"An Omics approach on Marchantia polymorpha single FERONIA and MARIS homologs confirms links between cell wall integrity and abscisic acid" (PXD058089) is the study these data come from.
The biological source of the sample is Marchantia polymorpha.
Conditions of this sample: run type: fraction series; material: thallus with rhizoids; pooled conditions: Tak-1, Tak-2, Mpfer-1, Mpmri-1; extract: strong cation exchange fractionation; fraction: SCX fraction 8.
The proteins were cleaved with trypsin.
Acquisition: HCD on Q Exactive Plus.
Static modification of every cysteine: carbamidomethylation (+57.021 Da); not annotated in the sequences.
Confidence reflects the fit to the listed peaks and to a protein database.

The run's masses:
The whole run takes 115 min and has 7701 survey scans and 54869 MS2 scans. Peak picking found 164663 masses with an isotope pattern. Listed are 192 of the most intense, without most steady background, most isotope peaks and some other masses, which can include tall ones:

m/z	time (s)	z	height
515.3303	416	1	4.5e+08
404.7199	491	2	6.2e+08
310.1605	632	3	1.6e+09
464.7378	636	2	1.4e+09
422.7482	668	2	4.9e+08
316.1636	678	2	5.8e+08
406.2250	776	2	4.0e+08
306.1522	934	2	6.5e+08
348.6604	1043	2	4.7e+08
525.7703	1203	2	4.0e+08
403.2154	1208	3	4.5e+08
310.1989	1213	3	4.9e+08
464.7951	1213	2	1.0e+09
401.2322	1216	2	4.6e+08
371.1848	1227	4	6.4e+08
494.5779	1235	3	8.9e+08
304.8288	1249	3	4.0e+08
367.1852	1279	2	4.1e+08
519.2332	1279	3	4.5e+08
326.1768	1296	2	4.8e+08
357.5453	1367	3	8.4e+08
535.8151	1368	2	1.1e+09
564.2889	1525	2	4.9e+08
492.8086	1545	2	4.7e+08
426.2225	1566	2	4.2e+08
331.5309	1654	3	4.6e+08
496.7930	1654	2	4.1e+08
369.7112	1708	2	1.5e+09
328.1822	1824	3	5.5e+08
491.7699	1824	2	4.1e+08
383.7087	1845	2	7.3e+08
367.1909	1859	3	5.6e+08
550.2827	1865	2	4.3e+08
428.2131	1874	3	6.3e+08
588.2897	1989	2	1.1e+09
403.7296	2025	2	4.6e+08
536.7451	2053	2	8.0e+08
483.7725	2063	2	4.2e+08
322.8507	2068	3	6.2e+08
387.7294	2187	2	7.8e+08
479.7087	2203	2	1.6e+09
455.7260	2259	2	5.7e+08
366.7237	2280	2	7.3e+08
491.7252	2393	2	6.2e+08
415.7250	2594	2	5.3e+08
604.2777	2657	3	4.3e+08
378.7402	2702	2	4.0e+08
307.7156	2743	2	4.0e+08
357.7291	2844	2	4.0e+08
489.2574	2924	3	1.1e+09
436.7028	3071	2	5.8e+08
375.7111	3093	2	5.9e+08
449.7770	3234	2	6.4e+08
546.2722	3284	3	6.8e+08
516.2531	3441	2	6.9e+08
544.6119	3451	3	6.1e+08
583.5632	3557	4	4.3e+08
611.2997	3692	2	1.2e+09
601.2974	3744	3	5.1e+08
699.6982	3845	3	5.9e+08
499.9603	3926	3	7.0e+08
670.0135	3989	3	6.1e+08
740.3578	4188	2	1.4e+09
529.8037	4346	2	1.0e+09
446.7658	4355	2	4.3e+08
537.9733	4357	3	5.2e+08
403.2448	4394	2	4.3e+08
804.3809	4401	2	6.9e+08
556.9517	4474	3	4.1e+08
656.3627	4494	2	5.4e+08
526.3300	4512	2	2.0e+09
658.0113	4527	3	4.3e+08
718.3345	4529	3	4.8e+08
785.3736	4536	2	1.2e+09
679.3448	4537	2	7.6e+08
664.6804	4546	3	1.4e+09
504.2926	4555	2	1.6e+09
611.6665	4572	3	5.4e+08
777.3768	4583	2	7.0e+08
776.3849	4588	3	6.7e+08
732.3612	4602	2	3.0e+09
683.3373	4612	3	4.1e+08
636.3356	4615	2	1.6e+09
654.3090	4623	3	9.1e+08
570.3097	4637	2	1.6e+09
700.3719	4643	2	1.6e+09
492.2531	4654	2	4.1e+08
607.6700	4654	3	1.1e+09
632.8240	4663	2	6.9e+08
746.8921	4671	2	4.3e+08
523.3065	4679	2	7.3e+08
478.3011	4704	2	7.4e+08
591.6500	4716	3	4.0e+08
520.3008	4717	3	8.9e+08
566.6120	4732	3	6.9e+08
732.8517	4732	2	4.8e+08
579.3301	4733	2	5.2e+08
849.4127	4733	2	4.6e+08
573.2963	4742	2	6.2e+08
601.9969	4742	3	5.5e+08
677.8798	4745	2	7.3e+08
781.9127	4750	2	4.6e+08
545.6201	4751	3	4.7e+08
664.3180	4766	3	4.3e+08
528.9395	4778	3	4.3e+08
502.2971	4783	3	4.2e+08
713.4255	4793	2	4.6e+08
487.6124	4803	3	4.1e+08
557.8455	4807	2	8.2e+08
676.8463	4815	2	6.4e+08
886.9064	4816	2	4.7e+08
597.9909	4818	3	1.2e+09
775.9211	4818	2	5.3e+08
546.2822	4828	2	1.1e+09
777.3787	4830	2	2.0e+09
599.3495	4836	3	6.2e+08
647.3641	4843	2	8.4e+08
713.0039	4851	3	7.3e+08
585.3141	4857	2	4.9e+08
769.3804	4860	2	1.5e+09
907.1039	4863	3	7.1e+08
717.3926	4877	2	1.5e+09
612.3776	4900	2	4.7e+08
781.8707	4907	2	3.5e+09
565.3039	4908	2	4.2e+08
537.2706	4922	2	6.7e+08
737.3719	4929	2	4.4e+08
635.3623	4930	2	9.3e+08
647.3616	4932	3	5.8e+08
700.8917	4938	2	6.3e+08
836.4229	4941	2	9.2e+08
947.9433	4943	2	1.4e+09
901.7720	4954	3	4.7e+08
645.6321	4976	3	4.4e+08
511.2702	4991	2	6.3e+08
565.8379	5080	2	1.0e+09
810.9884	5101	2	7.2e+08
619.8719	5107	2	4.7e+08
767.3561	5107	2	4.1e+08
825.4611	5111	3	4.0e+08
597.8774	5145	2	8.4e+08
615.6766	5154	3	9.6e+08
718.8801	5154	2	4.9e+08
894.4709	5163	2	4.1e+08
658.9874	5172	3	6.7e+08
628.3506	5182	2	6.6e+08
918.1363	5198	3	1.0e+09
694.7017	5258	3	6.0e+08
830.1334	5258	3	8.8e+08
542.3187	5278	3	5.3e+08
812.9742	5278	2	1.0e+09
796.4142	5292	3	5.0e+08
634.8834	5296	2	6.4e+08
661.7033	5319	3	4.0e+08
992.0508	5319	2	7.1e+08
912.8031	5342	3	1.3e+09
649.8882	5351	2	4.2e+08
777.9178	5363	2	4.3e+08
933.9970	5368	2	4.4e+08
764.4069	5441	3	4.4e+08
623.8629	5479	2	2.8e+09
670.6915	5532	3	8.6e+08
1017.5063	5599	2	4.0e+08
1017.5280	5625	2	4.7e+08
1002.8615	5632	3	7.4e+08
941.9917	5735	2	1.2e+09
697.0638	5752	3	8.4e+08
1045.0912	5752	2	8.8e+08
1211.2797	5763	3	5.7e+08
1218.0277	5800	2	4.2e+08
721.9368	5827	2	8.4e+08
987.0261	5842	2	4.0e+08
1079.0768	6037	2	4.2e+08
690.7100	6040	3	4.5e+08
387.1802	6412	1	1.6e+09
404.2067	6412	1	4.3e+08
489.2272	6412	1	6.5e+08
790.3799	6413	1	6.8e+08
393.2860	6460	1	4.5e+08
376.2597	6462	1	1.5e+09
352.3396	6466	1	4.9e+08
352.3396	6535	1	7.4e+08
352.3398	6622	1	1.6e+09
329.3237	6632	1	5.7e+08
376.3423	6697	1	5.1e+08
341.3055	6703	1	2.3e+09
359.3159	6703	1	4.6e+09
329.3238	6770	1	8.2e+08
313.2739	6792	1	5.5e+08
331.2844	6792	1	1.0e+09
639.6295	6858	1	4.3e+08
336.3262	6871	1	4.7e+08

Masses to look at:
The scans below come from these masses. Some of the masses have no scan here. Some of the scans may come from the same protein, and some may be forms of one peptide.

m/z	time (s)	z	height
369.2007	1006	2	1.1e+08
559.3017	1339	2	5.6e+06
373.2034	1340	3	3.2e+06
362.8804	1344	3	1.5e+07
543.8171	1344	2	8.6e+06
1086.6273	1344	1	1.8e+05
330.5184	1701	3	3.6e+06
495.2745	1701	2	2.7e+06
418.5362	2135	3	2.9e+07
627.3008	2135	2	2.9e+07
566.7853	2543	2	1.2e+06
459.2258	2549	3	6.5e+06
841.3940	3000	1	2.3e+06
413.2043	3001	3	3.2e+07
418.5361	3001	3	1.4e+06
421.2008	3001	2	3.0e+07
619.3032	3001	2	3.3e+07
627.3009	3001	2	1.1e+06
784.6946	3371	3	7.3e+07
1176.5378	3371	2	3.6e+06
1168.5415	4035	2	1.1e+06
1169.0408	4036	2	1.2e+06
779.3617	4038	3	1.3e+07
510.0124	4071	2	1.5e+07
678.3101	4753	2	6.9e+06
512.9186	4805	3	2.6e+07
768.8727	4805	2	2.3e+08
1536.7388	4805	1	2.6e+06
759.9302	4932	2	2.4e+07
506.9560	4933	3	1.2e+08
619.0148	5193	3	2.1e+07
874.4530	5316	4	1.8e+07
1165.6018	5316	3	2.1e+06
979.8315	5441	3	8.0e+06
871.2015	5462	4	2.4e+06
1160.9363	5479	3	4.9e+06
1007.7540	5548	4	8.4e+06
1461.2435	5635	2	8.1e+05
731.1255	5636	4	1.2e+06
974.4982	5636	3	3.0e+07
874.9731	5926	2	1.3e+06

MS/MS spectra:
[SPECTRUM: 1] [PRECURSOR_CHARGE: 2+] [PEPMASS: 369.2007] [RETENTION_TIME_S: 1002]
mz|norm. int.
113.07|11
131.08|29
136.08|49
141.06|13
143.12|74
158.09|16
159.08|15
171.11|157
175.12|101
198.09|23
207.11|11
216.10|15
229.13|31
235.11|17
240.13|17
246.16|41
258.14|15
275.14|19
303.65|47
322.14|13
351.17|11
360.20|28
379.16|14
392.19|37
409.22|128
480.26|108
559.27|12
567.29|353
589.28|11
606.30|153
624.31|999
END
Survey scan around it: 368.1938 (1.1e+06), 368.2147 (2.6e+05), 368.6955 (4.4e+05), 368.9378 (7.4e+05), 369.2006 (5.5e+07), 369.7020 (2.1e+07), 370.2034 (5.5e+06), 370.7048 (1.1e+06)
Best hit: IGSAYAR
Posterior probability: 99%
Protein: glycerate dehydrogenase (MARPO_0015s0044, A0A2R6XGJ7)
Identified fragments:
131.08,SA-CO internal
136.08,imm. Y
141.06,SA-H2O internal
143.12,a2
158.09,y1-NH3
159.08,SA internal
171.11,b2
175.12,y1
198.09,GSA-H2O internal
207.11,AY-CO internal
216.10,GSA internal
229.13,y2-NH3
235.11,AY internal
240.13,b3-H2O
246.16,y2
258.14,b3
275.14,y5-H2O²⁺
303.65,y6-H2O²⁺
322.14,SAY internal
360.20,precursor-H2O²⁺
379.16,GSAY internal
392.19,y3-NH3
409.22,y3
480.26,y4
567.29,y5
606.30,y6-H2O
624.31,y6

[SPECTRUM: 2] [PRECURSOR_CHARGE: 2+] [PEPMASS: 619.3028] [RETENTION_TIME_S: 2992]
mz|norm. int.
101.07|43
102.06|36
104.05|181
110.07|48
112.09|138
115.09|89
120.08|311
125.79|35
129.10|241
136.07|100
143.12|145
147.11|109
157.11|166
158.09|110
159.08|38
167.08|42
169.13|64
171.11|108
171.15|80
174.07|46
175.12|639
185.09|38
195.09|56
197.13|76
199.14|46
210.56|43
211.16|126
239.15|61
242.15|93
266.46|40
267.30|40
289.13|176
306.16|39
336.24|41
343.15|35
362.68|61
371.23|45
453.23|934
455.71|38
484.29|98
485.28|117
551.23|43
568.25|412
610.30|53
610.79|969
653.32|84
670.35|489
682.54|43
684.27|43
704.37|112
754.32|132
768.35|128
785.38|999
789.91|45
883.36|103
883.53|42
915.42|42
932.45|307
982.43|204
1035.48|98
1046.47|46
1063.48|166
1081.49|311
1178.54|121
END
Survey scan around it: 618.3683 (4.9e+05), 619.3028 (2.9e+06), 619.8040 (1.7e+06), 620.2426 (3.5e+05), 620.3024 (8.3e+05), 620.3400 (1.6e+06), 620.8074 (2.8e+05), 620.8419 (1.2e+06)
Best hit: RVVEADDFMR
Posterior probability: 99%
Protein: glycerate dehydrogenase (MARPO_0015s0044, A0A2R6XGJ7)
Identified fragments:
102.06,imm. E
104.05,imm. M
112.09,imm. R-NH3
120.08,imm. F
157.11,y1-H2O
158.09,y1-NH3
171.15,VV-CO internal
175.12,y1
199.14,VV internal
239.15,b2-NH3
289.13,y2-NH3
306.16,y2
453.23,y3
484.29,b4
551.23,y4-NH3
568.25,y4
610.30,precursor-H2O²⁺
610.79,precursor-NH3²⁺
653.32,b6-NH3
670.35,b6
754.32,y6
768.35,b7-NH3
785.38,b7
883.36,y7
915.42,b8-NH3
932.45,b8
982.43,y8
1035.48,a9
1046.47,b9-NH3
1063.48,b9
1081.49,y9

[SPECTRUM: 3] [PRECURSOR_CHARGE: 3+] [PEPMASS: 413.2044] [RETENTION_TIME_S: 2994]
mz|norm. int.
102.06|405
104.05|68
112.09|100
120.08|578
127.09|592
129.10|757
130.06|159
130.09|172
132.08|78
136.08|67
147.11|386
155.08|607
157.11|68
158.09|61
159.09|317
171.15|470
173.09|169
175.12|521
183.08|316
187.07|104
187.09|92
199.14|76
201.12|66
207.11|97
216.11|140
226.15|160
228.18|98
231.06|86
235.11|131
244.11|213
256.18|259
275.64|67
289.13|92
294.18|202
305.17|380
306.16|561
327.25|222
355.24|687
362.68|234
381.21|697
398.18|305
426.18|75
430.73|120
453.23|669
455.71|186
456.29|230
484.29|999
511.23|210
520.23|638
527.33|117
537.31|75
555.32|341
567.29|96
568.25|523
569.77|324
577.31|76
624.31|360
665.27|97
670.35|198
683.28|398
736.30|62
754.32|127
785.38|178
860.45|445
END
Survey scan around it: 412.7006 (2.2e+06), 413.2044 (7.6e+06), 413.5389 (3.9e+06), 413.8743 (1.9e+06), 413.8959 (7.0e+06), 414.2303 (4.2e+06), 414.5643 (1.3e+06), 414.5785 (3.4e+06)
The same neutral mass as scan 2, in a different charge state and at about the same time. Shared peaks include scan 2's b4, b6, b7, y1, y2, y3, y4 and y6.
Best hit: RVVEADDFMR
Posterior probability: 99%
Protein: glycerate dehydrogenase (MARPO_0015s0044, A0A2R6XGJ7)
Identified fragments:
102.06,imm. E
104.05,imm. M
112.09,imm. R-NH3
120.08,b2-NH3²⁺
157.11,y1-H2O
158.09,y1-NH3
175.12,y1
228.18,a2
256.18,b2
289.13,y2-NH3
306.16,y2
327.25,a3
355.24,b3
453.23,y3
456.29,a4
484.29,b4
527.33,a5
537.31,b5-H2O
555.32,b5
568.25,y4
665.27,y5-H2O
670.35,b6
683.28,y5
736.30,y6-H2O
754.32,y6
785.38,b7

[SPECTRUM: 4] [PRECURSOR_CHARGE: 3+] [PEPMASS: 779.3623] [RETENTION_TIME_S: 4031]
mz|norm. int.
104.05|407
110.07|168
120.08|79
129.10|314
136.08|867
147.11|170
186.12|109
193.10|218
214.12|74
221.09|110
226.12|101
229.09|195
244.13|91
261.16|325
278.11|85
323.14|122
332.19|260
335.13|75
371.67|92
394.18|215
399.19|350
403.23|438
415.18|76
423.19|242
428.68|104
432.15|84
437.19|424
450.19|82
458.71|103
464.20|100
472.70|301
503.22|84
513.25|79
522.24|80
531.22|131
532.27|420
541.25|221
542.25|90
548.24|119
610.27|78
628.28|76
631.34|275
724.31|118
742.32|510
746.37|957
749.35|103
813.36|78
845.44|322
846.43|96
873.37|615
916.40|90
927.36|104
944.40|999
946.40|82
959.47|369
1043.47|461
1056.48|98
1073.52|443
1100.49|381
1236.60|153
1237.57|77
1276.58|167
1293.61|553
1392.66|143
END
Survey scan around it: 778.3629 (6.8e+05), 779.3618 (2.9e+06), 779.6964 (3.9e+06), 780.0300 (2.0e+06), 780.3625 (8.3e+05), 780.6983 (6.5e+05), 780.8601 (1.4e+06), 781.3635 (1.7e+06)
Best hit: AGGHAFSNMAVGYNNVDVEAANK
Posterior probability: 99%
Protein: glycerate dehydrogenase (MARPO_0015s0044, A0A2R6XGJ7)
Identified fragments:
104.05,imm. M
110.07,imm. H
120.08,imm. F
129.10,y1-H2O
136.08,imm. Y
147.11,y1
186.12,NV-CO internal
193.10,GY-CO internal
214.12,NV internal
221.09,GY internal
229.09,NN internal
244.13,y2-NH3
261.16,y2
278.11,YN internal
323.14,b4
332.19,y3
335.13,GYN internal
371.67,b8²⁺
394.18,b5
403.23,y4
415.18,DVEA internal
428.68,b9-NH3²⁺
437.19,b9²⁺
464.20,b10-NH3²⁺
472.70,b10²⁺
513.25,a6
522.24,b11²⁺
532.27,y5
541.25,b6
610.27,b7-H2O
628.28,b7
631.34,y6
724.31,b8-H2O
742.32,b8
746.37,y7
845.44,y8
873.37,b9
916.40,a10
944.40,b10
959.47,y9
1043.47,b11
1073.52,y10
1100.49,b12
1276.58,y12-NH3
1293.61,y12
1392.66,y13

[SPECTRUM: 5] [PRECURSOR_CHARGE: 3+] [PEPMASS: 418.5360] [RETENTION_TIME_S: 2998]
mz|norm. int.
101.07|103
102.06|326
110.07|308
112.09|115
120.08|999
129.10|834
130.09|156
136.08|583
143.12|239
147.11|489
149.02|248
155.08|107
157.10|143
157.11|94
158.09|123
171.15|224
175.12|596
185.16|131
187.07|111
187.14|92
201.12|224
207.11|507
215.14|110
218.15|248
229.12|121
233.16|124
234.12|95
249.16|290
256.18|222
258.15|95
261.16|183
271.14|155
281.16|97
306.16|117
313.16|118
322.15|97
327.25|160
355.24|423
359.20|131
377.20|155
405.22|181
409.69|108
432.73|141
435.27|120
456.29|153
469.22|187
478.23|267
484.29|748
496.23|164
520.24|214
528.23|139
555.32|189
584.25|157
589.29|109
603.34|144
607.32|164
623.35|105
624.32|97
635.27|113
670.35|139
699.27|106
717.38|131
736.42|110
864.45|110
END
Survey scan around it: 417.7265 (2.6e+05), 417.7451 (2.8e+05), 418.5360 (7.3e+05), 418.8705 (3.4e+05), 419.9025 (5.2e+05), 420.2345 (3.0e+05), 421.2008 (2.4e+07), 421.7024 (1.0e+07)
Compared with scan 3, the neutral mass is about 15.99 Da heavier. Shared peaks include scan 3's b2, b3, b4, b5, b6 and y1. Moved by the same mass: that scan's y2 to 322.15, y3 to 469.22, y4 to 584.25, y5 to 699.27.
Best hit: RVVEADDFM(ox)R
Posterior probability: 99%
Protein: glycerate dehydrogenase (MARPO_0015s0044, A0A2R6XGJ7)
Identified fragments:
102.06,imm. E
112.09,imm. R-NH3
120.08,b2-NH3²⁺
157.11,y1-H2O
158.09,y1-NH3
175.12,y1
256.18,b2
258.15,y2-CH4SO
322.15,y2
327.25,a3
355.24,b3
405.22,y3-CH4SO
456.29,a4
469.22,y3
484.29,b4
555.32,b5
584.25,y4
635.27,y5-CH4SO
670.35,b6
699.27,y5

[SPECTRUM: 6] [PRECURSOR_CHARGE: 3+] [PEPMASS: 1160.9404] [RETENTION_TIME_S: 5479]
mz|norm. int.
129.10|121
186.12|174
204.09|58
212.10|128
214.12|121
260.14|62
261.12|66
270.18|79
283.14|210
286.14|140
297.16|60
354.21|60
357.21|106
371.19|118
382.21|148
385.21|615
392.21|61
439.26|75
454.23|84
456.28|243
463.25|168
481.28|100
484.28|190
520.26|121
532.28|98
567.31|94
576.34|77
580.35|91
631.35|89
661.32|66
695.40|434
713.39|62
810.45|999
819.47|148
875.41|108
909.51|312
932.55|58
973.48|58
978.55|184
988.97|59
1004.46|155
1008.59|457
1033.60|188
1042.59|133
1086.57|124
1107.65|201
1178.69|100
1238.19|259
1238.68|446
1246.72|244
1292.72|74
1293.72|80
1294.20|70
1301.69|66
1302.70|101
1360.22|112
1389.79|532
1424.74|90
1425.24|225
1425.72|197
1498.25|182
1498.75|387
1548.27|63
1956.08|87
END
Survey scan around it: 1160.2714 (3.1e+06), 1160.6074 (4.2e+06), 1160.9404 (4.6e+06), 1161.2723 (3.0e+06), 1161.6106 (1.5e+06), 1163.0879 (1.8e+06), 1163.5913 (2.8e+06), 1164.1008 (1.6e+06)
Best hit: VGLDVFEDEPYMKPGLGELPNAVVVPHIASASK as its M+2 isotope
Posterior probability: 99%
Protein: glycerate dehydrogenase (MARPO_0015s0044, A0A2R6XGJ7)
Identified fragments:
129.10,a2
212.10,PN internal
260.14,MK internal
261.12,PY internal
270.18,b3
283.14,PNA internal
286.14,GLD internal
357.21,a4
382.21,PNAV internal
385.21,b4
392.21,y4
454.23,ELPN internal
456.28,a5
463.25,y5
481.28,PNAVV internal
484.28,b5
520.26,PYMK internal
567.31,PGLGEL internal
576.34,y6
580.35,PNAVVV internal
631.35,b6
695.40,y14²⁺
713.39,y7
810.45,y8
875.41,b8
909.51,y9
978.55,y20²⁺
988.97,b18²⁺
1004.46,b9
1008.59,y10
1033.60,y21-H2O²⁺
1042.59,y21²⁺
1107.65,y11
1178.69,y12
1238.19,y24²⁺
1238.68,y24²⁺ M+1
1292.72,y13
1293.72,y13 M+1
1294.20,y25-NH3²⁺
1302.70,y25²⁺
1360.22,y26²⁺
1389.79,y14
1424.74,y27²⁺
1425.24,y27²⁺ M+1
1498.25,y28²⁺
1498.75,y28²⁺ M+1
1956.08,y20

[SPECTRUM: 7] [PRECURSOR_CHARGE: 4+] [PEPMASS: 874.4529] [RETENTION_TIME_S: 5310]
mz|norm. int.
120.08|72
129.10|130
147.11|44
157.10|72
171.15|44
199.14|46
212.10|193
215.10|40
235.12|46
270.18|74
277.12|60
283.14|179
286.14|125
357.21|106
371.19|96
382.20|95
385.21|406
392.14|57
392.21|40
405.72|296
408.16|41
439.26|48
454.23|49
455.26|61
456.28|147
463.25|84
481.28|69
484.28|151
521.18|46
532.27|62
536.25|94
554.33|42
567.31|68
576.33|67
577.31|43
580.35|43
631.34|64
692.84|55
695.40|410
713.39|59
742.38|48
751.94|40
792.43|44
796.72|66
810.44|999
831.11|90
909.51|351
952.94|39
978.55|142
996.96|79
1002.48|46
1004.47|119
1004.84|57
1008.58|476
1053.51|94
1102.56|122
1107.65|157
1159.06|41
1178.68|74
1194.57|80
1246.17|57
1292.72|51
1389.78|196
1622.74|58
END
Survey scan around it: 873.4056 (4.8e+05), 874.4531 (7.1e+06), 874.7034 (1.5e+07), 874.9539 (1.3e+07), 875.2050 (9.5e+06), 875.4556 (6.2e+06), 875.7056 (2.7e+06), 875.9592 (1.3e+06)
Best hit: VGLDVFEDEPYM(ox)KPGLGELPNAVVVPHIASASK
Posterior probability: 99%
Protein: glycerate dehydrogenase (MARPO_0015s0044, A0A2R6XGJ7)
Identified fragments:
120.08,imm. F
129.10,a2
147.11,y1
157.10,b2
171.15,VV-CO internal
199.14,VV internal
212.10,PN internal
215.10,DV internal
235.12,PH internal
270.18,b3
277.12,FE internal
283.14,PNA internal
286.14,GLD internal
382.20,PNAV internal
385.21,b4
392.14,FED internal
392.21,y4
405.72,y8²⁺
408.16,PYM(ox) internal
454.23,ELPN internal
455.26,y9²⁺
456.28,a5
463.25,y5
481.28,PNAVV internal
484.28,b5
521.18,FEDE internal
536.25,PYM(ox)K internal
554.33,y11²⁺
567.31,PGLGEL internal
576.33,y6
580.35,PNAVVV internal
631.34,b6
695.40,y14²⁺
713.39,y7
742.38,b7-H2O
751.94,y15²⁺
792.43,y8-H2O
810.44,y8
831.11,y24³⁺
909.51,y9
978.55,y20²⁺
996.96,b18²⁺
1008.58,y10
1053.51,b19²⁺
1107.65,y11
1159.06,b21²⁺
1178.68,y12
1194.57,b22²⁺
1246.17,y24²⁺
1292.72,y13
1389.78,y14

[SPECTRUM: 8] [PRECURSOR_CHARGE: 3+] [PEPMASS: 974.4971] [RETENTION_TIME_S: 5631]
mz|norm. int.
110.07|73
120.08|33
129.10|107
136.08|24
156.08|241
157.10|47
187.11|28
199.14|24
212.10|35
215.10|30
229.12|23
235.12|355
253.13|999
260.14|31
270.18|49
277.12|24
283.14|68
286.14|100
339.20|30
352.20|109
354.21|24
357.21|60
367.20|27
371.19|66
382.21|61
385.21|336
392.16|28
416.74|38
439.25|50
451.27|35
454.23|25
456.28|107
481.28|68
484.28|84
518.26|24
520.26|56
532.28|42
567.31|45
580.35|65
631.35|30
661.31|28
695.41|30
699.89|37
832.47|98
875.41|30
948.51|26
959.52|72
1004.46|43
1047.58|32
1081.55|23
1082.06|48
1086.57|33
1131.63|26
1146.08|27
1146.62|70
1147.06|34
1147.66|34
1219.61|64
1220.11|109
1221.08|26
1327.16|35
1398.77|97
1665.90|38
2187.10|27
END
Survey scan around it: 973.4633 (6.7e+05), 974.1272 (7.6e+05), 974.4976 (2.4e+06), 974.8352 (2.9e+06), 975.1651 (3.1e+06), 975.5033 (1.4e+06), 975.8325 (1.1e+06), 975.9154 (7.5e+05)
Relative to scan 7, this peptide measures about 573.31 Da lighter. Shared peaks include scan 7's b2, b3, b4, b5 and b6. Moved by the same mass, divided by the ion's charge: scan 7's y24²⁺ to 959.52 (y18²⁺ here).
Best hit: VGLDVFEDEPYMKPGLGELPNAVVVPH
Posterior probability: 99%
Protein: glycerate dehydrogenase (MARPO_0015s0044, A0A2R6XGJ7)
Identified fragments:
110.07,imm. H
120.08,imm. F
129.10,a2
136.08,imm. Y
156.08,y1
157.10,b2
187.11,DV-CO internal
199.14,VV internal
212.10,PN internal
215.10,DV internal
229.12,LD internal
235.12,y2-H2O
253.13,y2
260.14,MK internal
270.18,b3
277.12,FE internal
283.14,PNA internal
286.14,GLD internal
352.20,y3
357.21,a4
367.20,b4-H2O
382.21,PNAV internal
385.21,b4
392.16,PYM internal
416.74,y8²⁺
451.27,y4
454.23,ELPN internal
456.28,a5
481.28,PNAVV internal
484.28,b5
520.26,PYMK internal
567.31,PGLGEL internal
580.35,PNAVVV internal
631.35,b6
699.89,y14²⁺
832.47,y8
875.41,b8
959.52,y18²⁺
1004.46,b9
1081.55,y20²⁺
1082.06,y20²⁺ M+1
1131.63,y11
1146.08,y21²⁺
1219.61,y22²⁺
1220.11,y22²⁺ M+1
1398.77,y14

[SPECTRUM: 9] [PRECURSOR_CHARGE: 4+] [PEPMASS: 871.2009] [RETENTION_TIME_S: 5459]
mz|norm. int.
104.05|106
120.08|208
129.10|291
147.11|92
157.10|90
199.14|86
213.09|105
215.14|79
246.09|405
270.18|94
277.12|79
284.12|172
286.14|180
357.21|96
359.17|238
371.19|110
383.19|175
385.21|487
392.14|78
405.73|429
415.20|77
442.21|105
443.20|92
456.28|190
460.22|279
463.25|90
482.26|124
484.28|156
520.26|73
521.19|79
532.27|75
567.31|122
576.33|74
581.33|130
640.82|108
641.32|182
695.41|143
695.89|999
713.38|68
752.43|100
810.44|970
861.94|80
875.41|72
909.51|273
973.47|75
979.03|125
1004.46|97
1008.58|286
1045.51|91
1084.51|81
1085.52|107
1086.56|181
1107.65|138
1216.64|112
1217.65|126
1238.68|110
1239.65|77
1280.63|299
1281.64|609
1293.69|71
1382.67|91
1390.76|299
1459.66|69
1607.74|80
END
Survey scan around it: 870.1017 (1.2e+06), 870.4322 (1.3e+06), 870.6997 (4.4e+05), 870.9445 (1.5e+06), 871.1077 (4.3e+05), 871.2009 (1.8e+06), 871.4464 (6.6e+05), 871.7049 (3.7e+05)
Best hit: VGLDVFEDEPYMKPGLGELPN(deam)AVVVPHIASASK as its M+2 isotope
Posterior probability: 90%
Protein: glycerate dehydrogenase (MARPO_0015s0044, A0A2R6XGJ7)
Identified fragments:
104.05,imm. M
120.08,imm. F
129.10,a2
147.11,y1
157.10,b2
199.14,VV internal
213.09,PN(deam) internal
270.18,b3
277.12,FE internal
284.12,PN(deam)A internal
286.14,GLD internal
357.21,a4
383.19,PN(deam)AV internal
385.21,b4
392.14,FED internal
405.73,y8²⁺
456.28,a5
463.25,y5
482.26,PN(deam)AVV internal
484.28,b5
520.26,PYMK internal
521.19,FEDE internal
567.31,PGLGEL internal
576.33,y6
581.33,PN(deam)AVVV internal
695.89,y14²⁺
752.43,y15²⁺
810.44,y8
875.41,b8
909.51,y9
979.03,y20²⁺
1004.46,b9
1008.58,y10
1045.51,b19²⁺
1085.52,b20-NH3²⁺
1107.65,y11
1390.76,y14

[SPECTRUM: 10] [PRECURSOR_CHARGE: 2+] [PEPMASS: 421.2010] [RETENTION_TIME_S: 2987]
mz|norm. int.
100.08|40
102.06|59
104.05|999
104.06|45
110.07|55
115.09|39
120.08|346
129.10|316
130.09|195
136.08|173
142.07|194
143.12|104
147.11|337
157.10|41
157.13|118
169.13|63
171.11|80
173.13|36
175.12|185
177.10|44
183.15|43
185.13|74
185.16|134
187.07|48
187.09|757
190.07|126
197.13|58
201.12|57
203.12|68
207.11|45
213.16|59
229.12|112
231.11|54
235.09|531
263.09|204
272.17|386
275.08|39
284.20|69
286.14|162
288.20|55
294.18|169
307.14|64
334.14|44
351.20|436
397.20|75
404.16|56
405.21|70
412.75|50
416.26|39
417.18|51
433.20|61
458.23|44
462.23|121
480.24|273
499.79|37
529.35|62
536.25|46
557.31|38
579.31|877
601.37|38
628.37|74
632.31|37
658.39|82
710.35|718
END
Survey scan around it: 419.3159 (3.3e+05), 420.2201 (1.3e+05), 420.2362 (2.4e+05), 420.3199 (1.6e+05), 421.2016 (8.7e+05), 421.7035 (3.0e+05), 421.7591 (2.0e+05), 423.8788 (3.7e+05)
Best hit: MMVEGFK
Posterior probability: 99%
Protein: glycerate dehydrogenase (MARPO_0015s0044, A0A2R6XGJ7)
Identified fragments:
102.06,imm. E
104.05,imm. M
120.08,imm. F
129.10,y1-H2O
130.09,y1-NH3
147.11,y1
187.07,EG internal
201.12,VE-CO internal
203.12,MV-CO internal
229.12,VE internal
231.11,MV internal
235.09,a2
263.09,b2
286.14,VEG internal
294.18,y2
334.14,EGF internal
351.20,y3
417.18,MVEG internal
433.20,VEGF internal
462.23,y4-H2O
480.24,y4
579.31,y5
710.35,y6

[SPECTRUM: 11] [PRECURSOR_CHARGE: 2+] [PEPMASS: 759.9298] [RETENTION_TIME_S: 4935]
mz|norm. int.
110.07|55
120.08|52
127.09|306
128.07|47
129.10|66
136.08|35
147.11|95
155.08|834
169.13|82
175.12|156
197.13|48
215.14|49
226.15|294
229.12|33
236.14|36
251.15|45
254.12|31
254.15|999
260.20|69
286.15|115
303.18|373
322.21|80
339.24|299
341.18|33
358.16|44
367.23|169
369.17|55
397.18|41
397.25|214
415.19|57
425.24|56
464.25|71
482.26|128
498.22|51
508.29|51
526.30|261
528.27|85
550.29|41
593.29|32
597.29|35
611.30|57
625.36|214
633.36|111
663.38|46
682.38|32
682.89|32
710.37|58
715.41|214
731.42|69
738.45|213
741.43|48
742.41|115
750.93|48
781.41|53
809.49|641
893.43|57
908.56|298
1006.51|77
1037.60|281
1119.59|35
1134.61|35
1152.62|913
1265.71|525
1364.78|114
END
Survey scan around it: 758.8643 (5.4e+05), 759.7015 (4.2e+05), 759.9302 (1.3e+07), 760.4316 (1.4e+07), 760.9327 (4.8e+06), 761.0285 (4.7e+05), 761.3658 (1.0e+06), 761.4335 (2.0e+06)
Best hit: GPVIDEVALVEHLK
Posterior probability: 99%
Protein: glycerate dehydrogenase (MARPO_0015s0044, A0A2R6XGJ7)
Identified fragments:
110.07,imm. H
127.09,a2
129.10,y1-H2O
147.11,y1
155.08,b2
169.13,PV-CO internal
197.13,PV internal
226.15,a3
229.12,ID internal
236.14,b3-H2O
251.15,HL internal
254.15,b3
260.20,y2
339.24,a4
358.16,IDE internal
367.23,b4
397.25,y3
425.24,PVID internal
464.25,b5-H2O
482.26,b5
508.29,y4-H2O
526.30,y4
593.29,b6-H2O
611.30,b6
625.36,y5
633.36,y11²⁺
682.38,a7
682.89,y12²⁺
710.37,b7
731.42,y13²⁺
738.45,y6
750.93,precursor-H2O²⁺
781.41,b8
809.49,y7
908.56,y8
1037.60,y9
1134.61,y10-H2O
1152.62,y10
1265.71,y11
1364.78,y12

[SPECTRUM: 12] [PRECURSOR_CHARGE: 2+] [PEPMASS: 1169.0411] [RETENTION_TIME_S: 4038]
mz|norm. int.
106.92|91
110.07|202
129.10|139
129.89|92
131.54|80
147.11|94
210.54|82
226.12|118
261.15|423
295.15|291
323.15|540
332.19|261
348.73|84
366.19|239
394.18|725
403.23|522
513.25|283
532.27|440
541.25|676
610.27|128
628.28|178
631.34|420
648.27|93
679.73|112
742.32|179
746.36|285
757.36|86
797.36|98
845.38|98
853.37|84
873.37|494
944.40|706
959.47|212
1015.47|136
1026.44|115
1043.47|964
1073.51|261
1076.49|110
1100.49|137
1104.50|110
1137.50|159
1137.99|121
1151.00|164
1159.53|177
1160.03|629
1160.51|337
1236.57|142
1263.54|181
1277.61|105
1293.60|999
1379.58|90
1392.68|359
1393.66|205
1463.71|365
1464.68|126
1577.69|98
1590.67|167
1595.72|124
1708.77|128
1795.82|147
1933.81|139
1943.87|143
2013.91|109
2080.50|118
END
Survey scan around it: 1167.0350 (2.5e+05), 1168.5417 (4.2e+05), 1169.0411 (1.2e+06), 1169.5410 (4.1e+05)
Best hit: AGGHAFSNMAVGYNNVDVEAANK as its M+1 isotope
Posterior probability: 99%
Protein: glycerate dehydrogenase (MARPO_0015s0044, A0A2R6XGJ7)
Identified fragments:
110.07,imm. H
129.10,y1-H2O
147.11,y1
261.15,y2
295.15,a4
323.15,b4
332.19,y3
366.19,a5
394.18,b5
403.23,y4
513.25,a6
532.27,y5
541.25,b6
610.27,b7-H2O
628.28,b7
631.34,y6
742.32,b8
746.36,y7
853.37,b17²⁺
873.37,b9
944.40,b10
959.47,y9
1015.47,a11
1026.44,b11-NH3
1043.47,b11
1073.51,y10
1100.49,b12
1104.50,y21²⁺
1159.53,precursor-H2O²⁺
1160.03,precursor-NH3²⁺
1236.57,y11
1263.54,b13
1293.60,y12
1392.68,y13
1463.71,y14
1708.77,y16
1795.82,y17
2013.91,y19

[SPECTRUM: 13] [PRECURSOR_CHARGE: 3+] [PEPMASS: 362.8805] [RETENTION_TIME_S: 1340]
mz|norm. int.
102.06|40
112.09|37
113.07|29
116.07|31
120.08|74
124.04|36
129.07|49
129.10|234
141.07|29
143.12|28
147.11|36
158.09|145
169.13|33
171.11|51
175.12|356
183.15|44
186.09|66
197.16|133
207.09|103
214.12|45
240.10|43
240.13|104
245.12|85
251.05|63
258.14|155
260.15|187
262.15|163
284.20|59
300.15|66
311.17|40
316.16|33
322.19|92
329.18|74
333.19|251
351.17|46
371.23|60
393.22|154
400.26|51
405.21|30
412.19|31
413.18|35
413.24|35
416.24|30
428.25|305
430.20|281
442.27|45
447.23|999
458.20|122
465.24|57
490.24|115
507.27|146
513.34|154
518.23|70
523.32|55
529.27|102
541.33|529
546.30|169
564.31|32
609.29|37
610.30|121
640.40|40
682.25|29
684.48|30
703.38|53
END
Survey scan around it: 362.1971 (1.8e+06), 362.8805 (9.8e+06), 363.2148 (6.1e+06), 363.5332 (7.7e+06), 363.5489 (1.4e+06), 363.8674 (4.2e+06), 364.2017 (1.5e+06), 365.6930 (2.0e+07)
Best hit: KEAVLVNASR
Posterior probability: 99%
Protein: glycerate dehydrogenase (MARPO_0015s0044, A0A2R6XGJ7)
Identified fragments:
102.06,imm. E
112.09,imm. R-NH3
143.12,AV-CO internal
158.09,y1-NH3
171.11,AV internal
175.12,y1
186.09,NA internal
214.12,VN internal
240.13,b2-H2O
245.12,y2-NH3
258.14,b2
262.15,y2
284.20,AVL internal
300.15,EAV internal
311.17,b3-H2O
316.16,y3-NH3
329.18,b3
333.19,y3
400.26,a4
413.24,EAVL internal
428.25,b4
430.20,y4-NH3
447.23,y4
513.34,a5
523.32,b5-H2O
529.27,y5-NH3
541.33,b5
546.30,y5
640.40,b6

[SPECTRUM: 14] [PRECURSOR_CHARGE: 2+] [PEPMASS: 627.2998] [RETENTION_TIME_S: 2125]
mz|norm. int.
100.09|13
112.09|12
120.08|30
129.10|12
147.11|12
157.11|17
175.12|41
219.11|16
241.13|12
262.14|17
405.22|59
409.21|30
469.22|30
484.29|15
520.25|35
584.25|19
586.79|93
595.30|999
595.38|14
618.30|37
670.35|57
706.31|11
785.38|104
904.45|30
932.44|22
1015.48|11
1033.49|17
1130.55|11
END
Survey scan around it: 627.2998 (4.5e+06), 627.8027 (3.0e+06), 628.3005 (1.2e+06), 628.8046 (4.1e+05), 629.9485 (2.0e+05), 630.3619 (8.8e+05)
The same neutral mass as scan 5, in a different charge state, but 15 min earlier. The peaks in common include that scan's b4, b6, y1, y3 and y4.
Best hit: RVVEADDFM(ox)R
Posterior probability: 99%
Protein: glycerate dehydrogenase (MARPO_0015s0044, A0A2R6XGJ7)
Identified fragments:
112.09,imm. R-NH3
120.08,imm. F
157.11,y1-H2O
175.12,y1
405.22,y3-CH4SO
469.22,y3
484.29,b4
520.25,y4-CH4SO
584.25,y4
595.30,precursor-CH4SO²⁺
618.30,precursor-H2O²⁺
670.35,b6
706.31,y6-CH4SO
785.38,b7
904.45,a8
932.44,b8
1015.48,b9-CH4SO
1033.49,y9-CH4SO

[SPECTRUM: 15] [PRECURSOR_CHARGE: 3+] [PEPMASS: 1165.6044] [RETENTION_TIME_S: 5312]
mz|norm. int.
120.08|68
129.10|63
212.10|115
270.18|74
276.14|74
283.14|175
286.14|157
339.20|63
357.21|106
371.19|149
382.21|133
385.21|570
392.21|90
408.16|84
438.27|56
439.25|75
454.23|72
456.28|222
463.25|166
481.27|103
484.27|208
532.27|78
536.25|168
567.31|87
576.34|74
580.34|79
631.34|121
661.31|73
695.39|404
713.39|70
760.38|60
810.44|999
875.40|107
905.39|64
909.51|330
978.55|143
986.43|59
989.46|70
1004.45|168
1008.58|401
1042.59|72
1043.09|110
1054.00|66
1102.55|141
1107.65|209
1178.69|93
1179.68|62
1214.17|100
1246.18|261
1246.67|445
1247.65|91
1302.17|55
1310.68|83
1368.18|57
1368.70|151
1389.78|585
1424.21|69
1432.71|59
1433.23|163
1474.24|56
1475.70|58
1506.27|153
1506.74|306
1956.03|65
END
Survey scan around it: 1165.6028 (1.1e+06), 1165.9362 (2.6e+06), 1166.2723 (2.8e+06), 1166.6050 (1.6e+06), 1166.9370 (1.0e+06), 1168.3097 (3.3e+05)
Same neutral mass as scan 7, in a different charge state and at about the same time. Recurring here: that scan's y9, y10, y11, y12, y14, y14²⁺, y20²⁺ and y24²⁺.
Best hit: VGLDVFEDEPYM(ox)KPGLGELPNAVVVPHIASASK
Posterior probability: 99%
Protein: glycerate dehydrogenase (MARPO_0015s0044, A0A2R6XGJ7)
Identified fragments:
120.08,imm. F
129.10,a2
212.10,PN internal
270.18,b3
276.14,M(ox)K internal
283.14,PNA internal
286.14,GLD internal
357.21,a4
382.21,PNAV internal
385.21,b4
392.21,y4
408.16,PYM(ox) internal
454.23,ELPN internal
456.28,a5
463.25,y5
481.27,PNAVV internal
484.27,b5
536.25,PYM(ox)K internal
567.31,PGLGEL internal
576.34,y6
580.34,PNAVVV internal
631.34,b6
695.39,y14²⁺
713.39,y7
760.38,b7
810.44,y8
875.40,b8
909.51,y9
978.55,y20²⁺
986.43,b9-H2O
1004.45,b9
1008.58,y10
1042.59,y21²⁺
1043.09,y21²⁺ M+1
1107.65,y11
1178.69,y12
1214.17,y24-CH4SO²⁺
1246.18,y24²⁺
1246.67,y24²⁺ M+1
1302.17,y25-NH3²⁺
1310.68,y25²⁺
1389.78,y14
1424.21,y27-NH3²⁺
1432.71,y27²⁺
1475.70,b13-CH4SO
1506.27,y28²⁺

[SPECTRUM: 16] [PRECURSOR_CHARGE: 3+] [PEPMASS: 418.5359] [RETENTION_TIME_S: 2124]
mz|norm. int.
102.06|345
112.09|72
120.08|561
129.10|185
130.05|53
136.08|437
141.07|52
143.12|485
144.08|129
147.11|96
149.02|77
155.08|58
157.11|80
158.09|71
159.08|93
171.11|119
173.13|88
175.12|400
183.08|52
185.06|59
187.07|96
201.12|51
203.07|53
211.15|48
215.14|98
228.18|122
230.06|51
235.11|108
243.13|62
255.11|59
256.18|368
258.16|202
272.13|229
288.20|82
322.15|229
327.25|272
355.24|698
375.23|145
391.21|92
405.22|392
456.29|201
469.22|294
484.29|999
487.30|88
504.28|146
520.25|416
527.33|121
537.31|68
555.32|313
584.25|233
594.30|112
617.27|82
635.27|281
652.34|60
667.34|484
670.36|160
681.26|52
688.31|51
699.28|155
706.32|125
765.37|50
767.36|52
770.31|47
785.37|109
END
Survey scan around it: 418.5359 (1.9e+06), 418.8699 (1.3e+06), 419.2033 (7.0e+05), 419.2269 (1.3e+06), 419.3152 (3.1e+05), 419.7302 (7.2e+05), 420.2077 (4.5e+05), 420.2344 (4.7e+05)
Same precursor as scan 5, but 15 min earlier. The peaks in common include that scan's b4, b5, b6, y1, y2, y3, y4 and y5.
Best hit: RVVEADDFM(ox)R
Posterior probability: 99%
Protein: glycerate dehydrogenase (MARPO_0015s0044, A0A2R6XGJ7)
Identified fragments:
102.06,imm. E
112.09,imm. R-NH3
120.08,b2-NH3²⁺
157.11,y1-H2O
158.09,y1-NH3
159.08,AD-CO internal
175.12,y1
187.07,AD internal
228.18,a2
256.18,b2
258.16,y2-CH4SO
322.15,y2
327.25,a3
355.24,b3
405.22,y3-CH4SO
456.29,a4
469.22,y3
484.29,b4
520.25,y4-CH4SO
527.33,a5
537.31,b5-H2O
555.32,b5
584.25,y4
635.27,y5-CH4SO
652.34,b6-H2O
670.36,b6
681.26,y5-H2O
699.28,y5
706.32,y6-CH4SO
767.36,b7-H2O
770.31,y6
785.37,b7

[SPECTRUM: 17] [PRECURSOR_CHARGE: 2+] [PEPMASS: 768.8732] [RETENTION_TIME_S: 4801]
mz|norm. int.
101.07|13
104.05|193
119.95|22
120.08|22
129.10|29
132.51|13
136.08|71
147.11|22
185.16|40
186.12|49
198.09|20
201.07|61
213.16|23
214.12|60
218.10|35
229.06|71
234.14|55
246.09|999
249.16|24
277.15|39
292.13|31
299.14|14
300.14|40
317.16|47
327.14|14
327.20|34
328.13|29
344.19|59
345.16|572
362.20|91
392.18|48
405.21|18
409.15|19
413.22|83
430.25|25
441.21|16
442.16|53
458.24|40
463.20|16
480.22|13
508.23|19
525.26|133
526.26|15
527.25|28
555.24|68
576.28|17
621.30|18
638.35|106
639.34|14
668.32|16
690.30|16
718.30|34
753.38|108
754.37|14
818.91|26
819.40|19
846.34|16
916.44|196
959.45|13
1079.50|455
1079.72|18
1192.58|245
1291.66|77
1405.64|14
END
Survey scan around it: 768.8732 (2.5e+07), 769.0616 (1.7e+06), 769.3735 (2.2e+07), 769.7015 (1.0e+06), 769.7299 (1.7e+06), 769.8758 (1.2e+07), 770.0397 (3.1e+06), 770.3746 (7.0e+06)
Best hit: MNVIYYDLYQSK
Posterior probability: 99%
Protein: glycerate dehydrogenase (MARPO_0015s0044, A0A2R6XGJ7)
Identified fragments:
101.07,imm. Q
104.05,imm. M
129.10,y1-H2O
136.08,imm. Y
147.11,y1
185.16,VI-CO internal
186.12,NV-CO internal
213.16,VI internal
214.12,NV internal
218.10,a2
229.06,b2-NH3
234.14,y2
246.09,b2
249.16,IY-CO internal
277.15,IY internal
292.13,YQ internal
317.16,a3
327.20,NVI internal
328.13,b3-NH3
344.19,y3-H2O
345.16,b3
362.20,y3
392.18,YDL internal
405.21,LYQ internal
430.25,a4
441.21,b4-NH3
442.16,YYD internal
458.24,b4
525.26,y4
555.24,IYYD internal
621.30,b5
638.35,y5
753.38,y6
916.44,y7
1079.50,y8
1192.58,y9
1291.66,y10

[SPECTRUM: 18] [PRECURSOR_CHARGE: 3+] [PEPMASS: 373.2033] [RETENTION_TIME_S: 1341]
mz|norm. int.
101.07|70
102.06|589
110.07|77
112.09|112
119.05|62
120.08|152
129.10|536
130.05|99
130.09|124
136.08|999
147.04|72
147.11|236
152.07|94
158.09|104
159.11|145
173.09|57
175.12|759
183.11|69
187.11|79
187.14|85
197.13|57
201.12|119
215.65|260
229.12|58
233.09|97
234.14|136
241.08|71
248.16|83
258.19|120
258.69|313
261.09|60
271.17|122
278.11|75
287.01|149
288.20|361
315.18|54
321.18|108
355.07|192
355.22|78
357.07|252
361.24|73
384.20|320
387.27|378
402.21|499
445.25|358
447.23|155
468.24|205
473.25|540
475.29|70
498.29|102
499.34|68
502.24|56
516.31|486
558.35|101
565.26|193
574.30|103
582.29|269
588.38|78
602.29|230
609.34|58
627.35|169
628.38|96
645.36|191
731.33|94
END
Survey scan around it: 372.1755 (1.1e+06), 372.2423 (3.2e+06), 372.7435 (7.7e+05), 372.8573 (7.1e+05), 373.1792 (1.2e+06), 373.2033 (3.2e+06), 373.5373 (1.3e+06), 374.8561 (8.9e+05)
Best hit: RASSAEEVLR
Posterior probability: 99%
Protein: glycerate dehydrogenase (MARPO_0015s0044, A0A2R6XGJ7)
Identified fragments:
102.06,imm. E
112.09,imm. R-NH3
158.09,b3²⁺
175.12,y1
271.17,y2-NH3
288.20,y2
315.18,b3
384.20,b4-H2O
387.27,y3
402.21,b4
445.25,a5
473.25,b5
516.31,y4
574.30,a6
602.29,b6
627.35,y5-H2O
645.36,y5
731.33,b7

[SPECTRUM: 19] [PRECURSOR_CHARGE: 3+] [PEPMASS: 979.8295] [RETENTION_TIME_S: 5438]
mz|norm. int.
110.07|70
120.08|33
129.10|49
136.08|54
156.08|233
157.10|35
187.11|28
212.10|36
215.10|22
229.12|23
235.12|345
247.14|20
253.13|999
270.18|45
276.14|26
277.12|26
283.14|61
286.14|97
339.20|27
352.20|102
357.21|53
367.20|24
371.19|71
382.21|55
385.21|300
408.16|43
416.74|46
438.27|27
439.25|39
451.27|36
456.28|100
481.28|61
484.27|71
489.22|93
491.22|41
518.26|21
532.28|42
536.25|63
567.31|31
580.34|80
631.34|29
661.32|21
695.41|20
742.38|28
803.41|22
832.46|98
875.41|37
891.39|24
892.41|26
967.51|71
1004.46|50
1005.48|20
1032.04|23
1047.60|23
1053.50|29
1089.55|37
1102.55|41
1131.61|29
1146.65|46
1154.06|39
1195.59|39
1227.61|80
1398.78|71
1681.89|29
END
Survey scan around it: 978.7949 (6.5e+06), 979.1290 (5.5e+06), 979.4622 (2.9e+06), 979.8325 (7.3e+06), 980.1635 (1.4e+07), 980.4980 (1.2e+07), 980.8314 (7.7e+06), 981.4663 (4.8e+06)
Compared with scan 8, the neutral mass is about 16.00 Da heavier. The peaks in common include that scan's y1, y2, y3, y4, y8, y8²⁺, y11 and y14. Shifted by that mass, divided by the ion's charge: that scan's y18²⁺ to 967.51, y20²⁺ to 1089.55, y21²⁺ to 1154.06, y22²⁺ to 1227.61.
Best hit: VGLDVFEDEPYM(ox)KPGLGELPNAVVVPH
Posterior probability: 95%
Protein: glycerate dehydrogenase (MARPO_0015s0044, A0A2R6XGJ7)
Identified fragments:
110.07,imm. H
120.08,imm. F
129.10,a2
136.08,imm. Y
156.08,y1
157.10,b2
187.11,DV-CO internal
212.10,PN internal
215.10,DV internal
229.12,LD internal
235.12,y2-H2O
247.14,VF internal
253.13,y2
270.18,b3
276.14,M(ox)K internal
277.12,FE internal
283.14,PNA internal
286.14,GLD internal
352.20,y3
357.21,a4
367.20,b4-H2O
382.21,PNAV internal
385.21,b4
408.16,PYM(ox) internal
416.74,y8²⁺
451.27,y4
456.28,a5
481.28,PNAVV internal
484.27,b5
536.25,PYM(ox)K internal
567.31,PGLGEL internal
580.34,PNAVVV internal
631.34,b6
742.38,b7-H2O
832.46,y8
875.41,b8
967.51,y18²⁺
1004.46,b9
1032.04,y19²⁺
1053.50,b19²⁺
1089.55,y20²⁺
1131.61,y11
1154.06,y21²⁺
1227.61,y22²⁺
1398.78,y14

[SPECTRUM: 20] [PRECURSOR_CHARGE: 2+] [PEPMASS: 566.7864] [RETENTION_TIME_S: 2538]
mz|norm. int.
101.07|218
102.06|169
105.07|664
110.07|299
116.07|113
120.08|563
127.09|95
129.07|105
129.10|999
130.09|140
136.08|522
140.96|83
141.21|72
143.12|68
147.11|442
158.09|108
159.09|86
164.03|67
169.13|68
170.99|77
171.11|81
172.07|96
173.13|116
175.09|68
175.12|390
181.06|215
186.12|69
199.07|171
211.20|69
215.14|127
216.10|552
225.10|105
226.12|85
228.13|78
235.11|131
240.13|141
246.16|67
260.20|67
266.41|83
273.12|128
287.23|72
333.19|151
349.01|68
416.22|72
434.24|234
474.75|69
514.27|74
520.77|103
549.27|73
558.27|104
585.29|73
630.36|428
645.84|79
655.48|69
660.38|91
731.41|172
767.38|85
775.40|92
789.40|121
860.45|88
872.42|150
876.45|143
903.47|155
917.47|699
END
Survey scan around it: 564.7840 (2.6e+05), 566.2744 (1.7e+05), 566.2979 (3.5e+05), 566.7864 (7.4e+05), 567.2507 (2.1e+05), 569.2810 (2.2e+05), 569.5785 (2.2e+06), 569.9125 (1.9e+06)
Best hit: SQGETPVTWK
Posterior probability: 99%
Protein: glycerate dehydrogenase (MARPO_0015s0044, A0A2R6XGJ7)
Identified fragments:
101.07,imm. Q
102.06,imm. E
129.10,y1-H2O
130.09,y1-NH3
147.11,y1
159.09,imm. W
199.07,b2-NH3
216.10,b2
273.12,b3
333.19,y2
416.22,y3-H2O
434.24,y3
514.27,y9-H2O²⁺
558.27,precursor-NH3²⁺
630.36,y5
731.41,y6
860.45,y7
917.47,y8

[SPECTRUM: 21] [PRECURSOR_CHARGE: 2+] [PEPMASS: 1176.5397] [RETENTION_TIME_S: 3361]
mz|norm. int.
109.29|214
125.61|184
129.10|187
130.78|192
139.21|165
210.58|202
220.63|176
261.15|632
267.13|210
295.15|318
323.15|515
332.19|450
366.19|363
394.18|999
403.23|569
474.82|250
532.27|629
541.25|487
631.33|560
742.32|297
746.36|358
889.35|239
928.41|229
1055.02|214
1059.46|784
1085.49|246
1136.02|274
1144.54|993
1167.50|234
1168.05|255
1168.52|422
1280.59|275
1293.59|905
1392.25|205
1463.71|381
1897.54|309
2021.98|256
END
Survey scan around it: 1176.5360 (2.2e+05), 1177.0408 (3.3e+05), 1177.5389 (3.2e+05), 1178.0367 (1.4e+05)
Compared with scan 4, the neutral mass is about 16.00 Da heavier. The peaks in common include that scan's b8, y2, y3, y4, y5, y6, y7 and y12. Moved by the same mass: scan 4's b9 to 889.35, b11 to 1059.46.
Best hit: AGGHAFSNM(ox)AVGYNNVDVEAANK
Posterior probability: 99%
Protein: glycerate dehydrogenase (MARPO_0015s0044, A0A2R6XGJ7)
Identified fragments:
129.10,y1-H2O
261.15,y2
295.15,a4
323.15,b4
332.19,y3
366.19,a5
394.18,b5
403.23,y4
532.27,y5
541.25,b6
631.33,y6
742.32,b8
746.36,y7
889.35,b9
1059.46,b11
1144.54,precursor-CH4SO²⁺
1168.05,precursor-NH3²⁺
1293.59,y12
1463.71,y14

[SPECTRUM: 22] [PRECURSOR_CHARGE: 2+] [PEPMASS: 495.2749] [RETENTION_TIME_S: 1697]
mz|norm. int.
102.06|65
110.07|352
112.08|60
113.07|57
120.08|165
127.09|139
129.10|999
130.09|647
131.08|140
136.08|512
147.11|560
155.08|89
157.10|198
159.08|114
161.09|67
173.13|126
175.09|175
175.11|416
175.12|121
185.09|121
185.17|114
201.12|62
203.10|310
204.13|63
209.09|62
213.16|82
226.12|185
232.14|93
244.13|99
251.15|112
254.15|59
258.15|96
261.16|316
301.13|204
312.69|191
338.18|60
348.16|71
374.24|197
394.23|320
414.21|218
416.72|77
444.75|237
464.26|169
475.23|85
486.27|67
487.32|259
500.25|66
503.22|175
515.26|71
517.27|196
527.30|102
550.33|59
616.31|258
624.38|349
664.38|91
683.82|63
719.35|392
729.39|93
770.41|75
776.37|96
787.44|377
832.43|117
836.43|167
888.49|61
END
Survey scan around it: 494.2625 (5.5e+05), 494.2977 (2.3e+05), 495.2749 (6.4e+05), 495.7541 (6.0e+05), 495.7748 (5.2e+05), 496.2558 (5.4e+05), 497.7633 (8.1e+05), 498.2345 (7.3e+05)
Best hit: TTYHLINK
Posterior probability: 99%
Protein: glycerate dehydrogenase (MARPO_0015s0044, A0A2R6XGJ7)
Identified fragments:
110.07,imm. H
129.10,y1-H2O
130.09,y1-NH3
136.08,imm. Y
147.11,y1
175.11,a2
185.09,b2-H2O
203.10,b2
244.13,y2-NH3
251.15,HL internal
261.16,y2
301.13,YH internal
312.69,y5²⁺
348.16,b3-H2O
374.24,y3
394.23,y6²⁺
414.21,YHL internal
444.75,y7²⁺
475.23,a4
486.27,precursor-H2O²⁺
487.32,y4
503.22,b4
515.26,TYHL internal
527.30,YHLI internal
616.31,b5
624.38,y5
729.39,b6
787.44,y6
888.49,y7

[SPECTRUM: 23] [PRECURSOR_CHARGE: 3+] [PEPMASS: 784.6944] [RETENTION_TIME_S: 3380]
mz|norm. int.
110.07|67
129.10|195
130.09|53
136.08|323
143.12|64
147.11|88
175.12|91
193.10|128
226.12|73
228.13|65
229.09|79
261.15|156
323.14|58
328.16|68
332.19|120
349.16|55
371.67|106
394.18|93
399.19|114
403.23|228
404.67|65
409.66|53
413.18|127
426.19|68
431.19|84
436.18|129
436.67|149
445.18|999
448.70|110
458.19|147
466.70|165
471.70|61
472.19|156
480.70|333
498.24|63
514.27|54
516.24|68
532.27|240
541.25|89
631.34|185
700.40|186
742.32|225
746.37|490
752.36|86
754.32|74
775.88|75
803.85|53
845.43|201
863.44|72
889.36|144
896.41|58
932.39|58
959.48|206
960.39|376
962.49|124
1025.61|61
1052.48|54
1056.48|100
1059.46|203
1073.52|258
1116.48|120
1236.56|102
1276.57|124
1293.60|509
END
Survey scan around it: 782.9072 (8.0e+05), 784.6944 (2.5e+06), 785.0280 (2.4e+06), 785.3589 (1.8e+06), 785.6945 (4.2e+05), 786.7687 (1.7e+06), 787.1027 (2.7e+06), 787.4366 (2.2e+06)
The same neutral mass as scan 21, in a different charge state and at about the same time. The peaks in common include scan 21's b11, y2, y3, y4, y5, y6, y7 and y12.
Best hit: AGGHAFSNM(ox)AVGYNNVDVEAANK
Posterior probability: 99%
Protein: glycerate dehydrogenase (MARPO_0015s0044, A0A2R6XGJ7)
Identified fragments:
110.07,imm. H
129.10,y1-H2O
130.09,y1-NH3
136.08,imm. Y
147.11,y1
228.13,AVG internal
229.09,NN internal
261.15,y2
323.14,b4
328.16,NNV internal
332.19,y3
371.67,b8²⁺
394.18,b5
403.23,y4
436.18,b9-H2O²⁺
436.67,b9-NH3²⁺
445.18,b9²⁺
471.70,b10-H2O²⁺
472.19,b10-NH3²⁺
480.70,b10²⁺
514.27,y5-H2O
532.27,y5
541.25,b6
631.34,y6
742.32,b8
746.37,y7
754.32,b15²⁺
803.85,b16²⁺
845.43,y8
889.36,b9
959.48,y9
960.39,b10
1056.48,y10-NH3
1059.46,b11
1073.52,y10
1116.48,b12
1276.57,y12-NH3
1293.60,y12

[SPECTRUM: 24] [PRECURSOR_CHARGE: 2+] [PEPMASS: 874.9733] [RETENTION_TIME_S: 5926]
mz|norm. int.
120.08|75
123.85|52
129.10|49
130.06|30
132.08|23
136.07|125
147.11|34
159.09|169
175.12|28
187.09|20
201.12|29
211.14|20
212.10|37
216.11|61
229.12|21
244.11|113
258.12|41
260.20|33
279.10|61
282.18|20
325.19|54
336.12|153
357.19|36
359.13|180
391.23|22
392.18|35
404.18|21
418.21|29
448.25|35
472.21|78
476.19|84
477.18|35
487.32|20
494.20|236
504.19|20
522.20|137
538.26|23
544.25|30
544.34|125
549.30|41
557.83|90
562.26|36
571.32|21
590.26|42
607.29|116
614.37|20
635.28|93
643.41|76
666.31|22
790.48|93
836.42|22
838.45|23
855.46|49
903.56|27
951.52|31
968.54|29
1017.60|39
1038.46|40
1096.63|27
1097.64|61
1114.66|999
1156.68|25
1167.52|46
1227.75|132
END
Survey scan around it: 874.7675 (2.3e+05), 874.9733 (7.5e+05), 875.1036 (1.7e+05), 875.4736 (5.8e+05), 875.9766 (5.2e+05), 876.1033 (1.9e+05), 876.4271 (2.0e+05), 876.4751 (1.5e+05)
Best hit: YDGWLPNLFVGNLLK
Posterior probability: 99%
Protein: glycerate dehydrogenase (MARPO_0015s0044, A0A2R6XGJ7)
Identified fragments:
120.08,imm. F
129.10,y1-H2O
136.07,imm. Y
147.11,y1
159.09,imm. W
211.14,LP internal
212.10,PN internal
216.11,GW-CO internal
244.11,GW internal
260.20,y2
279.10,b2
325.19,LPN internal
336.12,b3
357.19,GWL internal
359.13,DGW internal
487.32,y4
494.20,a4
504.19,b4-H2O
522.20,b4
544.34,y5
557.83,y10²⁺
571.32,PNLFV internal
607.29,a5
614.37,y11²⁺
635.28,b5
643.41,y6
790.48,y7
903.56,y8
1017.60,y9
1097.64,y10-NH3
1114.66,y10
1227.75,y11

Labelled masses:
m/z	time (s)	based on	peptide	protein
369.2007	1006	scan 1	IGSAYAR	glycerate dehydrogenase (A0A2R6XGJ7)
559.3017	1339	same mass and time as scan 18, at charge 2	RASSAEEVLR	glycerate dehydrogenase (A0A2R6XGJ7)
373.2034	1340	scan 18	RASSAEEVLR	glycerate dehydrogenase (A0A2R6XGJ7)
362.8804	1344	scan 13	KEAVLVNASR	glycerate dehydrogenase (A0A2R6XGJ7)
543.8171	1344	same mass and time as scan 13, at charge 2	KEAVLVNASR	glycerate dehydrogenase (A0A2R6XGJ7)
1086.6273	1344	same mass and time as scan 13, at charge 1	KEAVLVNASR	glycerate dehydrogenase (A0A2R6XGJ7)
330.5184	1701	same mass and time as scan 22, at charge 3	TTYHLINK	glycerate dehydrogenase (A0A2R6XGJ7)
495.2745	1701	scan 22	TTYHLINK	glycerate dehydrogenase (A0A2R6XGJ7)
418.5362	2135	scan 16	RVVEADDFM(ox)R	glycerate dehydrogenase (A0A2R6XGJ7)
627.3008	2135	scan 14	RVVEADDFM(ox)R	glycerate dehydrogenase (A0A2R6XGJ7)
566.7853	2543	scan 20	SQGETPVTWK	glycerate dehydrogenase (A0A2R6XGJ7)
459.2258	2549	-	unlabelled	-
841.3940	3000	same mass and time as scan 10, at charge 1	MMVEGFK	glycerate dehydrogenase (A0A2R6XGJ7)
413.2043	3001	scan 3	RVVEADDFMR	glycerate dehydrogenase (A0A2R6XGJ7)
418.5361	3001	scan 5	RVVEADDFM(ox)R	glycerate dehydrogenase (A0A2R6XGJ7)
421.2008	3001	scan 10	MMVEGFK	glycerate dehydrogenase (A0A2R6XGJ7)
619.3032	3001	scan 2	RVVEADDFMR	glycerate dehydrogenase (A0A2R6XGJ7)
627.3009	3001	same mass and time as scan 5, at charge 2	RVVEADDFM(ox)R	glycerate dehydrogenase (A0A2R6XGJ7)
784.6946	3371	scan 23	AGGHAFSNM(ox)AVGYNNVDVEAANK	glycerate dehydrogenase (A0A2R6XGJ7)
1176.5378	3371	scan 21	AGGHAFSNM(ox)AVGYNNVDVEAANK	glycerate dehydrogenase (A0A2R6XGJ7)
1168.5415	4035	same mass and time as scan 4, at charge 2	AGGHAFSNMAVGYNNVDVEAANK	glycerate dehydrogenase (A0A2R6XGJ7)
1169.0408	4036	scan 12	AGGHAFSNMAVGYNNVDVEAANK as its M+1 isotope	glycerate dehydrogenase (A0A2R6XGJ7)
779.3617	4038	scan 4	AGGHAFSNMAVGYNNVDVEAANK	glycerate dehydrogenase (A0A2R6XGJ7)
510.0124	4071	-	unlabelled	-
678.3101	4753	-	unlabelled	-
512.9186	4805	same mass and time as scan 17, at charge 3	MNVIYYDLYQSK	glycerate dehydrogenase (A0A2R6XGJ7)
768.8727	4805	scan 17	MNVIYYDLYQSK	glycerate dehydrogenase (A0A2R6XGJ7)
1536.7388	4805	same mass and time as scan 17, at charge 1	MNVIYYDLYQSK	glycerate dehydrogenase (A0A2R6XGJ7)
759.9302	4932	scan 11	GPVIDEVALVEHLK	glycerate dehydrogenase (A0A2R6XGJ7)
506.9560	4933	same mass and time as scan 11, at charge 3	GPVIDEVALVEHLK	glycerate dehydrogenase (A0A2R6XGJ7)
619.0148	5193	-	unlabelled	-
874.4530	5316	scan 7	VGLDVFEDEPYM(ox)KPGLGELPNAVVVPHIASASK	glycerate dehydrogenase (A0A2R6XGJ7)
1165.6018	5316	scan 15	VGLDVFEDEPYM(ox)KPGLGELPNAVVVPHIASASK	glycerate dehydrogenase (A0A2R6XGJ7)
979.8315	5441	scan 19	VGLDVFEDEPYM(ox)KPGLGELPNAVVVPH	glycerate dehydrogenase (A0A2R6XGJ7)
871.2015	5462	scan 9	VGLDVFEDEPYMKPGLGELPN(deam)AVVVPHIASASK as its M+2 isotope	glycerate dehydrogenase (A0A2R6XGJ7)
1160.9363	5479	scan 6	VGLDVFEDEPYMKPGLGELPNAVVVPHIASASK as its M+2 isotope	glycerate dehydrogenase (A0A2R6XGJ7)
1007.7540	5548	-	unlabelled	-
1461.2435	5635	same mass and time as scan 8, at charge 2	VGLDVFEDEPYMKPGLGELPNAVVVPH	glycerate dehydrogenase (A0A2R6XGJ7)
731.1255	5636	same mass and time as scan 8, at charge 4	VGLDVFEDEPYMKPGLGELPNAVVVPH	glycerate dehydrogenase (A0A2R6XGJ7)
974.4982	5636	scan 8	VGLDVFEDEPYMKPGLGELPNAVVVPH	glycerate dehydrogenase (A0A2R6XGJ7)
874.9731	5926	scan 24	YDGWLPNLFVGNLLK	glycerate dehydrogenase (A0A2R6XGJ7)

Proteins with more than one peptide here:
- Scans 1, 2, 3, 4, 5, 6, 7, 8, 9, 10, 11, 12, 13, 14, 15, 16, 17, 18, 19, 20, 21, 22, 23 and 24: 13 peptides of glycerate dehydrogenase (MARPO_0015s0044, A0A2R6XGJ7). These scans cover residues 84-106, 136-145, 149-163, 175-200, 215-234, 248-255, 263-286 and 293-325 of its 389 residues.